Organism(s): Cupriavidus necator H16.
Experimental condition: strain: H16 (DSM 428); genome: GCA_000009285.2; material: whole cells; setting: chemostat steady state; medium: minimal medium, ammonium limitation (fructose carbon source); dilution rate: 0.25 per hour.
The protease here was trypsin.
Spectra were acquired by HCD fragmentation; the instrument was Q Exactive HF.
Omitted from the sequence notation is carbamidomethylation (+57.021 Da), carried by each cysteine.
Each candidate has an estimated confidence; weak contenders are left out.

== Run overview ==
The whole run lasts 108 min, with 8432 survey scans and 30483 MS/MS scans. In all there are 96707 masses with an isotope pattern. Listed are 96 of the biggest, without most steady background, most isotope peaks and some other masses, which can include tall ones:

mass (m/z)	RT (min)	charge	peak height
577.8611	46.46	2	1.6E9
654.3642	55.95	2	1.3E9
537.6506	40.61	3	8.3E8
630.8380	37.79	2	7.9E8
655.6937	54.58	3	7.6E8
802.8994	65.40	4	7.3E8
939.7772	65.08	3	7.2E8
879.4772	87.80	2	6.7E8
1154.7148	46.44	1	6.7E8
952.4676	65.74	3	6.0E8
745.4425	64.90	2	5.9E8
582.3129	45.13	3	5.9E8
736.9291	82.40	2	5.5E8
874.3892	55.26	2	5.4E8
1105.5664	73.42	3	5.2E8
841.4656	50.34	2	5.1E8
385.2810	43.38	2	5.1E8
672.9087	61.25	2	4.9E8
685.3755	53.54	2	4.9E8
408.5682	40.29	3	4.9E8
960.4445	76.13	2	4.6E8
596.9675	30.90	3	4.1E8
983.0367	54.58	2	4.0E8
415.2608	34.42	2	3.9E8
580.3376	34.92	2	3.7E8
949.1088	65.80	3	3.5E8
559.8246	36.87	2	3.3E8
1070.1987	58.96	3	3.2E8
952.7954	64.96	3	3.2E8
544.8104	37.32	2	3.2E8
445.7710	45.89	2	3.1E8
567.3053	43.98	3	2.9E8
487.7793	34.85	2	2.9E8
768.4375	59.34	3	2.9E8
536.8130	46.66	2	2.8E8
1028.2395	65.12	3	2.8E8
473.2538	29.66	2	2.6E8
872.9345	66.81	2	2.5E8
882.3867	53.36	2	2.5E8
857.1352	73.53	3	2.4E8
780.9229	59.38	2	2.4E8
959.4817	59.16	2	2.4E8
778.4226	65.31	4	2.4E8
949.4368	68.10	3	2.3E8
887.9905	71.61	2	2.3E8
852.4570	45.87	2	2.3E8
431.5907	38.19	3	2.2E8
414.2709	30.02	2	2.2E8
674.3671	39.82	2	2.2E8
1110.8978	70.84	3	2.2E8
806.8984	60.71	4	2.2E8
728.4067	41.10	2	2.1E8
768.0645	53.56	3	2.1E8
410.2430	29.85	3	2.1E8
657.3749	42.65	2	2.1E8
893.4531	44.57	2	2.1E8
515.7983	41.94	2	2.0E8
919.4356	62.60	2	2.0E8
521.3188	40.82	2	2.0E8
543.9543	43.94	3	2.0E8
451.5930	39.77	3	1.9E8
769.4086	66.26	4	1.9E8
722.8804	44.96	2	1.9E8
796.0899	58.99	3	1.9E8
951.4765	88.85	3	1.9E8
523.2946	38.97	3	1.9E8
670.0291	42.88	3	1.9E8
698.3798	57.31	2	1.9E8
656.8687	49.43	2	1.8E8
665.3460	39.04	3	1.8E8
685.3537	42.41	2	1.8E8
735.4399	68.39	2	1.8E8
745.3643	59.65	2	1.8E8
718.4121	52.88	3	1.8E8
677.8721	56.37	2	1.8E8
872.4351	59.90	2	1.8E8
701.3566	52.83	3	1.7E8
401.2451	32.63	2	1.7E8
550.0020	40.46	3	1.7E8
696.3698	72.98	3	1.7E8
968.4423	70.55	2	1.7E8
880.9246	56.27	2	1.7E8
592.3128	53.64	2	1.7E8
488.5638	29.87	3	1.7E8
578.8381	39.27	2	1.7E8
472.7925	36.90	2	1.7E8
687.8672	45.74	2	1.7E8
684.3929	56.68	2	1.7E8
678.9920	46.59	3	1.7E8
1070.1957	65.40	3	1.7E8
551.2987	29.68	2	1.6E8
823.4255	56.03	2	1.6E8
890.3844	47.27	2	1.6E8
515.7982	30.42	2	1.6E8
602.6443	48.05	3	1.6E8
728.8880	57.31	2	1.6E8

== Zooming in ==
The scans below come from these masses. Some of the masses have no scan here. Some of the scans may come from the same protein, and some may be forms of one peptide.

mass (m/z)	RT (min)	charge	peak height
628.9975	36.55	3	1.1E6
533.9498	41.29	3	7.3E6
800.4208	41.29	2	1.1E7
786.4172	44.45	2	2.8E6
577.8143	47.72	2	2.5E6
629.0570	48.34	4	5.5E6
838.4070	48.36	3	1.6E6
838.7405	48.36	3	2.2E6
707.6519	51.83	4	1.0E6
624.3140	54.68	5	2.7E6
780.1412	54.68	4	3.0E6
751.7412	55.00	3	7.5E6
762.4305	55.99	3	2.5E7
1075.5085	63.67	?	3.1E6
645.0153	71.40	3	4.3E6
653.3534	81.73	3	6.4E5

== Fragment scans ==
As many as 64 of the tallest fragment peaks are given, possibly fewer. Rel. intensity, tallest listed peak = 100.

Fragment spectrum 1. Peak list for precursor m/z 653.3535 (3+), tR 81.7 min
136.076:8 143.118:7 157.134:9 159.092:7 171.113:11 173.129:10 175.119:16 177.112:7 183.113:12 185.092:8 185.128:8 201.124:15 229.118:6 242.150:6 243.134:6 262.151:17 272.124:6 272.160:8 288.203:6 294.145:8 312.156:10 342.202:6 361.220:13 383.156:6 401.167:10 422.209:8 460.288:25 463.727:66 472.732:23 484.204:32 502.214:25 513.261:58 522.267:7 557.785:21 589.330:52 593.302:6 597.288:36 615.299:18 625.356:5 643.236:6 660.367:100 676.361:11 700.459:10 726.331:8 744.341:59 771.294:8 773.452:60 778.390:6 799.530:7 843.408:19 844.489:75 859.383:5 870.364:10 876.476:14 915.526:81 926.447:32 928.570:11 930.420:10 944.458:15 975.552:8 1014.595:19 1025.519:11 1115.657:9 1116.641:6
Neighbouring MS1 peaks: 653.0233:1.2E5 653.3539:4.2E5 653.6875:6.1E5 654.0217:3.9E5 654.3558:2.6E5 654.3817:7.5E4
Fragment annotation:
mz,ion
175.119,y1
262.151,y2
361.220,y3
460.288,y4
589.330,y5
660.367,y6
773.452,y7
844.489,y8
915.526,y9
1014.595,y10
185.092,b2
272.124,b3
401.167,b4
502.214,b5
615.299,b6
744.341,b7
843.408,b8
944.458,b9
383.156,b4-H2O
484.204,b5-H2O
597.288,b6-H2O
726.331,b7-H2O
926.447,b9-H2O
1025.519,b10-H2O
143.118,int. VA-CO
157.134,int. AI-CO
171.113,int. VA
173.129,int. VT-CO
183.113,int. VT-H2O
185.128,int. AI
201.124,int. VT
229.118,int. EV
242.150,int. VAA
243.134,int. LE
272.160,int. TVA
342.202,int. LEV
Top hit: (+26.02)-TGSETLEVTVAAIAEVVSR (less likely)
Source protein: ATP-dependent Clp protease ATP-binding subunit (clpC2, Q0K1F3), if the peptide is right

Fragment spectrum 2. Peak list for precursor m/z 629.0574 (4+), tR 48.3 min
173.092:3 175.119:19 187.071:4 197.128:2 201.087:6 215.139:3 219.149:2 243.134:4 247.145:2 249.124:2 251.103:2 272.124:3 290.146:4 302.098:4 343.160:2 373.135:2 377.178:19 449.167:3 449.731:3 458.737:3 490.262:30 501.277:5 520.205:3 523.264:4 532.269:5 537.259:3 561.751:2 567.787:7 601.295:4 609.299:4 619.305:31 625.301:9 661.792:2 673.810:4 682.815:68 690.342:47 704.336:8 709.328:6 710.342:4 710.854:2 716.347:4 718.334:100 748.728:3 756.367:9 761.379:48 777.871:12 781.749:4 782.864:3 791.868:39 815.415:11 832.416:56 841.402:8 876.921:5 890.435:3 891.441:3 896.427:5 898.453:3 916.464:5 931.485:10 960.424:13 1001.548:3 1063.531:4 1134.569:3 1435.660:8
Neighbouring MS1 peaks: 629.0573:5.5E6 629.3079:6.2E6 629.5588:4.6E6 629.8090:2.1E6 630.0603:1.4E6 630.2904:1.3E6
Fragment annotation:
mz,ion
175.119,y1
290.146,y2
377.178,y3
490.262,y4
619.305,y5
690.342,y6
761.379,y7
832.416,y8
931.485,y9
243.134,b2
716.347,b6
815.415,b7
916.464,b8
458.737,b8++
1063.531,b9
532.269,b9++
1134.569,b10
567.787,b10++
625.301,b11++
682.815,b12++
1435.660,b13
718.334,b13++
791.868,b14++
841.402,b15++
876.921,b16++
601.295,y5-H2O
890.435,y17-H2O++
898.453,b8-H2O
449.731,b8-H2O++
523.264,b9-H2O++
673.810,b12-H2O++
709.328,b13-H2O++
782.864,b14-H2O++
215.139,a2
173.092,int. EA-CO
187.071,int. AD
201.087,int. EA
219.149,int. FV-CO
247.145,int. FV
249.124,int. TF
272.124,int. AAE
302.098,int. ADD
343.160,int. AAAE
373.135,int. ADDA
449.167,int. FADD
Top hit: LEAHHQVTFADDAFVAAAELSDR (almost certain)
Source protein: ATP-dependent Clp protease ATP-binding subunit (clpC2, Q0K1F3)

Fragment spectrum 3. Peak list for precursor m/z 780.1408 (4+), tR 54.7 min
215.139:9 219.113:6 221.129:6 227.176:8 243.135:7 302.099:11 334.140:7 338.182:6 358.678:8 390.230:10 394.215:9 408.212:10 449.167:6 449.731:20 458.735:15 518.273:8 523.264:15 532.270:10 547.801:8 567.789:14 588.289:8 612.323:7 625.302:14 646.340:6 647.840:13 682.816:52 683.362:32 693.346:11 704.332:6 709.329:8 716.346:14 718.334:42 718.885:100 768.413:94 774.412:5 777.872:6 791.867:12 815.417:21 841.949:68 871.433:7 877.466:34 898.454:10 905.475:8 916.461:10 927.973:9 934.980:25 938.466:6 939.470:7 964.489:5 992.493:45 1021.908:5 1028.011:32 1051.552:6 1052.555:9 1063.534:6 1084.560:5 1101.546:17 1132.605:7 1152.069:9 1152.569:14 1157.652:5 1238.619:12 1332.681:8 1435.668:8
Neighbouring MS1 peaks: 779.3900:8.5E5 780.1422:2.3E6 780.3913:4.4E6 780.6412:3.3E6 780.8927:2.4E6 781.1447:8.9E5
Against scan 2, the neutral mass is about 604.33 Da heavier. Recurring here: that scan's b9, b9++, b10++, b11++, b12++, b13, b13++ and b14++.
Fragment annotation:
mz,ion
390.230,y6++
547.801,y9++
612.323,y10++
647.840,y11++
683.362,y12++
718.885,y13++
768.413,y14++
841.949,y15++
877.466,y16++
934.980,y17++
992.493,y18++
1028.011,y19++
1101.546,y20++
1152.069,y21++
243.135,b2
588.289,b5
716.346,b6
358.678,b6++
815.417,b7
408.212,b7++
916.461,b8
458.735,b8++
1063.534,b9
532.270,b9++
567.789,b10++
625.302,b11++
682.816,b12++
1435.668,b13
718.334,b13++
791.867,b14++
964.489,y8-NH3
898.454,b8-H2O
449.731,b8-H2O++
523.264,b9-H2O++
709.329,b13-H2O++
215.139,a2
219.113,int. FA
302.099,int. ADD
334.140,int. FAD
449.167,int. FADD
1152.569,y21++ 13C
Top hit: LEAHHQVTFADDAFVAAAELSDRYITAR (almost certain)
Source protein: ATP-dependent Clp protease ATP-binding subunit (clpC2, Q0K1F3)

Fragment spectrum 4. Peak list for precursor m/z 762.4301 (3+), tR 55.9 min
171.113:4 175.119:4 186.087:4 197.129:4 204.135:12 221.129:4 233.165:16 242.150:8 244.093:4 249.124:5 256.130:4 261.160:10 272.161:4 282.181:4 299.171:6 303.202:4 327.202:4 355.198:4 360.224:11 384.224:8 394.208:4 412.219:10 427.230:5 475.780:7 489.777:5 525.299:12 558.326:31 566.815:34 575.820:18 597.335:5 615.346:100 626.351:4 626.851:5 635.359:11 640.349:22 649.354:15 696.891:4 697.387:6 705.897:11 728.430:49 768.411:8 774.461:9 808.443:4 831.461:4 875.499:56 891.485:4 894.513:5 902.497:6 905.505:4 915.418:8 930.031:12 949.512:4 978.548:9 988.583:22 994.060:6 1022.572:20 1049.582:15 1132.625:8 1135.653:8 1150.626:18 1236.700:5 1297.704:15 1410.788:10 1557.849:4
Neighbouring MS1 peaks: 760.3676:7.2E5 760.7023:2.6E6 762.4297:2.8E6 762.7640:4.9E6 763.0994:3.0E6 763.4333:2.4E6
Fragment annotation:
mz,ion
204.135,y2
303.202,y3
360.224,y4
558.326,y6
615.346,y7
728.430,y8
875.499,y9
988.583,y10
1135.653,y11
1236.700,y12
894.513,y17++
930.031,y18++
994.060,y19++
1022.572,y20++
242.150,b3
299.171,b4
427.230,b5
768.411,b8
978.548,b10
489.777,b10++
1049.582,b11
525.299,b11++
1150.626,b12
575.820,b12++
1297.704,b13
649.354,b13++
1410.788,b14
705.897,b14++
1557.849,b15
597.335,y7-H2O
1132.625,b12-H2O
566.815,b12-H2O++
640.349,b13-H2O++
696.891,b14-H2O++
697.387,b14-NH3++
171.113,int. GL
186.087,int. GQ
221.129,int. TF-CO
233.165,int. FL-CO
249.124,int. TF
256.130,int. GPT
261.160,int. FL
282.181,int. PIA
355.198,int. PTGV
412.219,int. PTGVG
Top hit: AGLGQANRPIATFLFLGPTGVGK (almost certain)
Source protein: ATP-dependent Clp protease ATP-binding subunit (clpC2, Q0K1F3)

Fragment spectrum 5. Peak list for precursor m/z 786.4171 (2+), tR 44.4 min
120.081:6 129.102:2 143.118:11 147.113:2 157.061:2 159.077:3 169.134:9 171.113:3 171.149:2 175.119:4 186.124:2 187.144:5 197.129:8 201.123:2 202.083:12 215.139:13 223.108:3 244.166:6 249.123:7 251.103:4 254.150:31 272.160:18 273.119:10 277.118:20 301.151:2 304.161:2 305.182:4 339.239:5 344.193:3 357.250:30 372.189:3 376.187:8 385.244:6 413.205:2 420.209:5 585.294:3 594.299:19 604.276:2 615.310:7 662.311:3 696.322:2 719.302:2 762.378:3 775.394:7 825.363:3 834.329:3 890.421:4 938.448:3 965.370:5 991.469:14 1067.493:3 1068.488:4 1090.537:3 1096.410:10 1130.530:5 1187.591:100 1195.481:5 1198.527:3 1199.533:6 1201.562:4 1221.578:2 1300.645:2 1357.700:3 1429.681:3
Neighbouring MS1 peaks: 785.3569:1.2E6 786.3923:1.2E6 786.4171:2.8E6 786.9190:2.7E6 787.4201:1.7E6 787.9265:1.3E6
Fragment annotation:
mz,ion
175.119,y1
304.161,y2
662.311,y5
775.394,y6
890.421,y7
991.469,y8
1090.537,y9
1187.591,y10
594.299,y10++
1357.700,y12
215.139,b2
272.160,b3
385.244,b4
585.294,y10-H2O++
197.129,b2-H2O
254.150,b3-H2O
187.144,a2
244.166,a3
357.250,a4
143.118,int. GI-CO
159.077,int. TG
171.113,int. GI
201.123,int. VT
413.205,int. PVTD
Top hit: LTGIPVTDLTQEER (almost certain)
Source protein: ATP-dependent Clp protease ATP-binding subunit (clpC2, Q0K1F3)

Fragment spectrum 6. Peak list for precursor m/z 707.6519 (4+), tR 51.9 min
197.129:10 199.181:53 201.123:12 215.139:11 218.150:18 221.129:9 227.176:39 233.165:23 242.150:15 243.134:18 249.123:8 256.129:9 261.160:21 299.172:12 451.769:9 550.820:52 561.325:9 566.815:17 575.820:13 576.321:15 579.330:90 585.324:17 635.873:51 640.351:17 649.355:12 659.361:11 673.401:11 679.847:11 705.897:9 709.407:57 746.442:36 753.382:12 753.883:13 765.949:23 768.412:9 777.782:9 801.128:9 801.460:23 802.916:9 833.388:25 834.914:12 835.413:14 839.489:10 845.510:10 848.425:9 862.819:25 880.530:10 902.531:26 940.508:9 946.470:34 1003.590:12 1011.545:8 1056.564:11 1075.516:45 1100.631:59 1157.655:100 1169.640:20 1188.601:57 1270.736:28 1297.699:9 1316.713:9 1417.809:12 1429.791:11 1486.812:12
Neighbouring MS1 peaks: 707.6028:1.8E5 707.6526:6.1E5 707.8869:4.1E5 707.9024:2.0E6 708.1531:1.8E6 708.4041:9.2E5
Relative to scan 4, the neutral mass is about 542.31 Da heavier. Shared peaks include scan 4's b3, b4, b8, b12++, b13, b13++ and b14++. Moved by the same mass: that scan's y2 to 746.442 (y7 here), y3 to 845.510 (y8 here), y4 to 902.531 (y9 here), y6 to 1100.631 (y11 here), y7 to 1157.655 (y12 here).
Fragment annotation:
mz,ion
218.150,y2
561.325,y5
746.442,y7
845.510,y8
902.531,y9
451.769,y9++
1100.631,y11
550.820,y11++
1157.655,y12
579.330,y12++
1270.736,y13
635.873,y13++
1417.809,y14
709.407,y14++
765.949,y15++
839.489,y16++
801.128,y23+++
862.819,y25+++
242.150,b3
299.172,b4
768.412,b8
575.820,b12++
1297.699,b13
649.355,b13++
705.897,b14++
201.123,y2-NH3
566.815,b12-H2O++
640.351,b13-H2O++
215.139,int. EL-CO
221.129,int. TF-CO
233.165,int. FL-CO
243.134,int. EL
249.123,int. TF
256.129,int. GPT
261.160,int. FL
576.321,b12++ 13C
801.460,y23+++ 13C
Top hit: AGLGQANRPIATFLFLGPTGVGKTELAK (almost certain)
Source protein: ATP-dependent Clp protease ATP-binding subunit (clpC2, Q0K1F3)

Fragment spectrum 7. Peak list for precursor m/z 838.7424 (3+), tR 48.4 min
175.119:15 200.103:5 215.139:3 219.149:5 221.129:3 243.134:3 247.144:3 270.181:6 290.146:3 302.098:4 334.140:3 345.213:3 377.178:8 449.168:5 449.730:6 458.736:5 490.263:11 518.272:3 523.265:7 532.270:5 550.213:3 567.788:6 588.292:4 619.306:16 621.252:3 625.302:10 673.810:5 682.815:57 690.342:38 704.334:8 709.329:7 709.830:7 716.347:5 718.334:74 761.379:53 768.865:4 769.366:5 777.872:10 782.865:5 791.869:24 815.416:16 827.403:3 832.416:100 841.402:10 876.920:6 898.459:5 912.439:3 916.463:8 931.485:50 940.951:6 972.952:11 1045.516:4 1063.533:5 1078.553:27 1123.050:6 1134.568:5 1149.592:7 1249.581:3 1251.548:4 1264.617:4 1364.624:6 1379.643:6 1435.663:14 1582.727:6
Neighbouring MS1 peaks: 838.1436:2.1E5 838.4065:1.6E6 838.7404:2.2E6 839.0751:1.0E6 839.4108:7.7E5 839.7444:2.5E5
Fragment annotation:
mz,ion
175.119,y1
290.146,y2
377.178,y3
490.263,y4
619.306,y5
690.342,y6
761.379,y7
832.416,y8
931.485,y9
1078.553,y10
1149.592,y11
1264.617,y12
1379.643,y13
243.134,b2
588.292,b5
716.347,b6
815.416,b7
916.463,b8
458.736,b8++
1063.533,b9
532.270,b9++
1134.568,b10
567.788,b10++
625.302,b11++
1364.624,b12
682.815,b12++
1435.663,b13
718.334,b13++
1582.727,b14
791.869,b14++
841.402,b15++
876.920,b16++
912.439,b17++
898.459,b8-H2O
449.730,b8-H2O++
1045.516,b9-H2O
523.265,b9-H2O++
673.810,b12-H2O++
709.329,b13-H2O++
782.865,b14-H2O++
215.139,a2
219.149,int. FV-CO
247.144,int. FV
302.098,int. ADD
334.140,int. FAD
449.168,int. FADD
709.830,b13-H2O++ 13C
Top hit: LEAHHQVTFADDAFVAAAELSDR as its M+1 isotope (almost certain)
Source protein: ATP-dependent Clp protease ATP-binding subunit (clpC2, Q0K1F3)

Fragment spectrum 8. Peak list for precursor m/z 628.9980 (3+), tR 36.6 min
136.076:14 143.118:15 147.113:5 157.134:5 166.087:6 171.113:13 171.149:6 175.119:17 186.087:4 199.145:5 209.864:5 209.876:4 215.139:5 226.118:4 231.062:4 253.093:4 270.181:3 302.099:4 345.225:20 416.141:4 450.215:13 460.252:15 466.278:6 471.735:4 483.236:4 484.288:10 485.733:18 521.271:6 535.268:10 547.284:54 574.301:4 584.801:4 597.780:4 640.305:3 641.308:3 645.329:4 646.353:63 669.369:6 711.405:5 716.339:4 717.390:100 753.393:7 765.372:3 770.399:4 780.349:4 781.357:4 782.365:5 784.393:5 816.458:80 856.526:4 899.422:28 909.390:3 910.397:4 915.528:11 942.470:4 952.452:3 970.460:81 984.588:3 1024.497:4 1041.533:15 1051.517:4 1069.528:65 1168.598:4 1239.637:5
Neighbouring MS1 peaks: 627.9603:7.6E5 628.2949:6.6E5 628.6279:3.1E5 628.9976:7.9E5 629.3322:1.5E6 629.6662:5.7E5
Fragment annotation:
mz,ion
175.119,y1
345.225,y3
460.252,y4
547.284,y5
646.353,y6
717.390,y7
816.458,y8
915.528,y9
484.288,b4
669.369,b6
784.393,b7
899.422,b8
450.215,b8++
970.460,b9
485.733,b9++
1069.528,b10
535.268,b10++
1168.598,b11
584.801,b11++
1239.637,b12
466.278,b4-H2O
952.452,b9-H2O
1051.517,b10-H2O
942.470,a9
1041.533,a10
143.118,int. AV-CO
171.113,int. AV
171.149,int. VV-CO
186.087,int. GQ
199.145,int. VV
231.062,int. DD
270.181,int. AVV
302.099,int. DDA
416.141,int. GQDD
Top hit: ERVVGQDDAVVAVSDAVR (almost certain)
Source protein: ATP-dependent Clp protease ATP-binding subunit (clpC2, Q0K1F3)

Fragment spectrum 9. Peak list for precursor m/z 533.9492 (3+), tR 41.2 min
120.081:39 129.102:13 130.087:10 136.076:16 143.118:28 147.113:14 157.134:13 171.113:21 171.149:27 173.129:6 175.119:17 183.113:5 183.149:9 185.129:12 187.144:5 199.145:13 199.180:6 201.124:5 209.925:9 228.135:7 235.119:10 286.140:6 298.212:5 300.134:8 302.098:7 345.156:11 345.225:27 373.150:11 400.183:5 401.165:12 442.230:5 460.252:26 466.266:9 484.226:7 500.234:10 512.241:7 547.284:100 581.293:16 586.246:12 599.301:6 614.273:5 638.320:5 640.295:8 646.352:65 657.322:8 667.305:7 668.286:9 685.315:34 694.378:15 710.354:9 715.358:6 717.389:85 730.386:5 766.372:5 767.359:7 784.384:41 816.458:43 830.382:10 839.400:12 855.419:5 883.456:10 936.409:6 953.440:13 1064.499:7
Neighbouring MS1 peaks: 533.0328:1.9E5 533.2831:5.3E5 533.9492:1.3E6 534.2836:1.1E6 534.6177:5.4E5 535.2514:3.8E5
Relative to scan 8, the neutral mass is about 285.15 Da lighter. The peaks in common include that scan's y1, y3, y4, y5, y6, y7 and y8. Moved by the same mass: that scan's b4 to 199.145 (b2 here), b8 to 614.273 (b6 here), b9 to 685.315 (b7 here), b10 to 784.384 (b8 here), b11 to 883.456 (b9 here).
Fragment annotation:
mz,ion
175.119,y1
345.225,y3
460.252,y4
547.284,y5
646.352,y6
717.389,y7
816.458,y8
199.145,b2
614.273,b6
685.315,b7
784.384,b8
883.456,b9
667.305,b7-H2O
668.286,b7-NH3
766.372,b8-H2O
767.359,b8-NH3
171.149,a2
657.322,a7
143.118,int. AV-CO
171.113,int. AV
286.140,int. DAV
302.098,int. DDA
400.183,int. VGQD
401.165,int. DDAV
Top hit: VVGQDDAVVAVSDAVR (almost certain)
Source protein: ATP-dependent Clp protease ATP-binding subunit (clpC2, Q0K1F3)

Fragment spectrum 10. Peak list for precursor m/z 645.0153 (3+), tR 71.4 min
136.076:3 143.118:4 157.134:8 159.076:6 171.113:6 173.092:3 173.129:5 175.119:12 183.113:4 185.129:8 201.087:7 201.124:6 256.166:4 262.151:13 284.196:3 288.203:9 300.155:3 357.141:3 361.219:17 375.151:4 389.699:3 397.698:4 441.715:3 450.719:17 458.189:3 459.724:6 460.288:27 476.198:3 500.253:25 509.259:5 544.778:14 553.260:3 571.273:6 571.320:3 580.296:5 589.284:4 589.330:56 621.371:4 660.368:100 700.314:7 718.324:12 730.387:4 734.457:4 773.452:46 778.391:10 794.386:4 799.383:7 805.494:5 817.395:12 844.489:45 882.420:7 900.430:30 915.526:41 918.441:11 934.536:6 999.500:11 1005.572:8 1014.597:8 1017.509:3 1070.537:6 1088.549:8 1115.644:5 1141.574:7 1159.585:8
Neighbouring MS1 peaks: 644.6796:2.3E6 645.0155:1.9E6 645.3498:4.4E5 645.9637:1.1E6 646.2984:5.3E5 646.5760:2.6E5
Fragment annotation:
mz,ion
175.119,y1
262.151,y2
361.219,y3
460.288,y4
589.330,y5
660.368,y6
773.452,y7
844.489,y8
915.526,y9
1014.597,y10
1115.644,y11
159.076,b2
375.151,b4
476.198,b5
589.284,b6
718.324,b7
817.395,b8
918.441,b9
1017.509,b10
1088.549,b11
1159.585,b12
571.320,y5-H2O
357.141,b4-H2O
458.189,b5-H2O
571.273,b6-H2O
700.314,b7-H2O
799.383,b8-H2O
900.430,b9-H2O
999.500,b10-H2O
1070.537,b11-H2O
1141.574,b12-H2O
143.118,int. VA-CO
157.134,int. AI-CO
171.113,int. VA
173.092,int. AE-CO
173.129,int. VT-CO
183.113,int. VT-H2O
185.129,int. AI
201.087,int. AE
201.124,int. VT
256.166,int. AAI
300.155,int. AEV
Top hit: TGSETLEVTVAAIAEVVSR as its M+1 isotope (almost certain)
Source protein: ATP-dependent Clp protease ATP-binding subunit (clpC2, Q0K1F3)

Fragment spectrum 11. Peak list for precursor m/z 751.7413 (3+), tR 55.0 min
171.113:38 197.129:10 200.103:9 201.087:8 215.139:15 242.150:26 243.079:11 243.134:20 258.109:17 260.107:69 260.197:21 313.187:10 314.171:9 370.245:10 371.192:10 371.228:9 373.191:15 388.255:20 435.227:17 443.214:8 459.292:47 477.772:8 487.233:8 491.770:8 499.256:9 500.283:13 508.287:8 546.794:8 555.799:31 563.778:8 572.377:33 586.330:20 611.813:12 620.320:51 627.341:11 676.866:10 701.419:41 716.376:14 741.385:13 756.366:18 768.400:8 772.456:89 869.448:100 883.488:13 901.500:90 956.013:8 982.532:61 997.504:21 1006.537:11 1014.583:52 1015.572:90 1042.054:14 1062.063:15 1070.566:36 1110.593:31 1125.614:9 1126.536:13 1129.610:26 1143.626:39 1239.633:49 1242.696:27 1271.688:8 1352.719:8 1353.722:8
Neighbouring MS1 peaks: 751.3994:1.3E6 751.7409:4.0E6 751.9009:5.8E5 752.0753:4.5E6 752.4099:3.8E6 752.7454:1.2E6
Fragment annotation:
mz,ion
260.197,y2
388.255,y3
459.292,y4
572.377,y5
701.419,y6
772.456,y7
901.500,y8
1014.583,y9
1143.626,y10
1271.688,y11
956.013,y17++
1006.537,y18++
1042.054,y19++
1070.566,y20++
171.113,b2
242.150,b3
586.330,b6
869.448,b9
435.227,b9++
982.532,b10
491.770,b10++
1110.593,b11
555.799,b11++
1239.633,b12
620.320,b12++
1352.719,b13
676.866,b13++
741.385,b14++
997.504,b19++
370.245,y3-H2O
371.228,y3-NH3
883.488,y8-H2O
1125.614,y10-H2O
627.341,y11-H2O++
1062.063,y20-NH3++
546.794,b11-H2O++
611.813,b12-NH3++
200.103,int. AQ
201.087,int. EA
215.139,int. EL-CO
243.134,int. EL
258.109,int. QE
313.187,int. IAQ
314.171,int. LEA
371.192,int. IQE
443.214,int. ELEA
1353.722,b13 13C
Top hit: IGATSRPADIQELEAEIAQLK (almost certain)
Source protein: ATP-dependent Clp protease ATP-binding subunit (clpC2, Q0K1F3)

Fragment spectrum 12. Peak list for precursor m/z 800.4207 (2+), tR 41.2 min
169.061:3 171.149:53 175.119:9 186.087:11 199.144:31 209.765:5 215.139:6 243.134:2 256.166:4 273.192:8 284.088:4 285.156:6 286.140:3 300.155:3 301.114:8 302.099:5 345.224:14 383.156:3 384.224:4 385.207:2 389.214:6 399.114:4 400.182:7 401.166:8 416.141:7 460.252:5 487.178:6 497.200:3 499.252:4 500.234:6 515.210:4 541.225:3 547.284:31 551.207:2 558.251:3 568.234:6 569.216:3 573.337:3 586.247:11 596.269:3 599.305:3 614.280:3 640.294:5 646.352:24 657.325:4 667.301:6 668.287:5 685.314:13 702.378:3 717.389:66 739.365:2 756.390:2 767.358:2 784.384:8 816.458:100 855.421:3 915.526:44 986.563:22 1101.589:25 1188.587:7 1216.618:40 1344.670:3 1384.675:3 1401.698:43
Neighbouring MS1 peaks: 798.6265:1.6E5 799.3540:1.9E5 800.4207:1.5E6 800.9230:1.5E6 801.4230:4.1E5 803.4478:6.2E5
The same neutral mass as scan 9, in a different charge state and at about the same time. Shared peaks include that scan's b8, y1, y3, y4, y5, y6, y7 and y8.
Fragment annotation:
mz,ion
175.119,y1
345.224,y3
460.252,y4
547.284,y5
646.352,y6
717.389,y7
816.458,y8
915.526,y9
986.563,y10
1101.589,y11
1216.618,y12
1344.670,y13
1401.698,y14
199.144,b2
256.166,b3
384.224,b4
499.252,b5
614.280,b6
685.314,b7
784.384,b8
1384.675,y14-NH3
596.269,b6-H2O
667.301,b7-H2O
668.287,b7-NH3
767.358,b8-NH3
171.149,a2
657.325,a7
756.390,a8
186.087,int. GQ
285.156,int. VGQ
286.140,int. DAV
301.114,int. GQD
302.099,int. DDA
385.207,int. DAVV
400.182,int. VGQD
401.166,int. DDAV
416.141,int. GQDD
Top hit: VVGQDDAVVAVSDAVR (almost certain)
Source protein: ATP-dependent Clp protease ATP-binding subunit (clpC2, Q0K1F3)

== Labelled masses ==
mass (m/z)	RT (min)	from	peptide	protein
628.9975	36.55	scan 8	ERVVGQDDAVVAVSDAVR	clpC2
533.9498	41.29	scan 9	VVGQDDAVVAVSDAVR	clpC2
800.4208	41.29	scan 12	VVGQDDAVVAVSDAVR	clpC2
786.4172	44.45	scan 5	LTGIPVTDLTQEER	clpC2
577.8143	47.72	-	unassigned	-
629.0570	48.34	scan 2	LEAHHQVTFADDAFVAAAELSDR	clpC2
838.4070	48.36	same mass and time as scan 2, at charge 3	LEAHHQVTFADDAFVAAAELSDR	clpC2
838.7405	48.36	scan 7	LEAHHQVTFADDAFVAAAELSDR as its M+1 isotope	clpC2
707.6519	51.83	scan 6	AGLGQANRPIATFLFLGPTGVGKTELAK	clpC2
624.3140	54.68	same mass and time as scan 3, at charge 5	LEAHHQVTFADDAFVAAAELSDRYITAR	clpC2
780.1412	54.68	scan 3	LEAHHQVTFADDAFVAAAELSDRYITAR	clpC2
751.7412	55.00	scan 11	IGATSRPADIQELEAEIAQLK	clpC2
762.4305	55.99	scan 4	AGLGQANRPIATFLFLGPTGVGK	clpC2
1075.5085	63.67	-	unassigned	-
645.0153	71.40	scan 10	TGSETLEVTVAAIAEVVSR as its M+1 isotope	clpC2
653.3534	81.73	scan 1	(+26.02)-TGSETLEVTVAAIAEVVSR (only a guess)	clpC2, if the peptide is right

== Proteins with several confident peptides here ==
- Scans 2, 3, 4, 5, 6, 7, 8, 9, 10, 11 and 12: 9 peptides of ATP-dependent Clp protease ATP-binding subunit (clpC2, Q0K1F3). These scans cover residues 445-472, 491-511, 551-583, 595-612 and 616-643 of its 924 residues. Scan 1 may belong here too.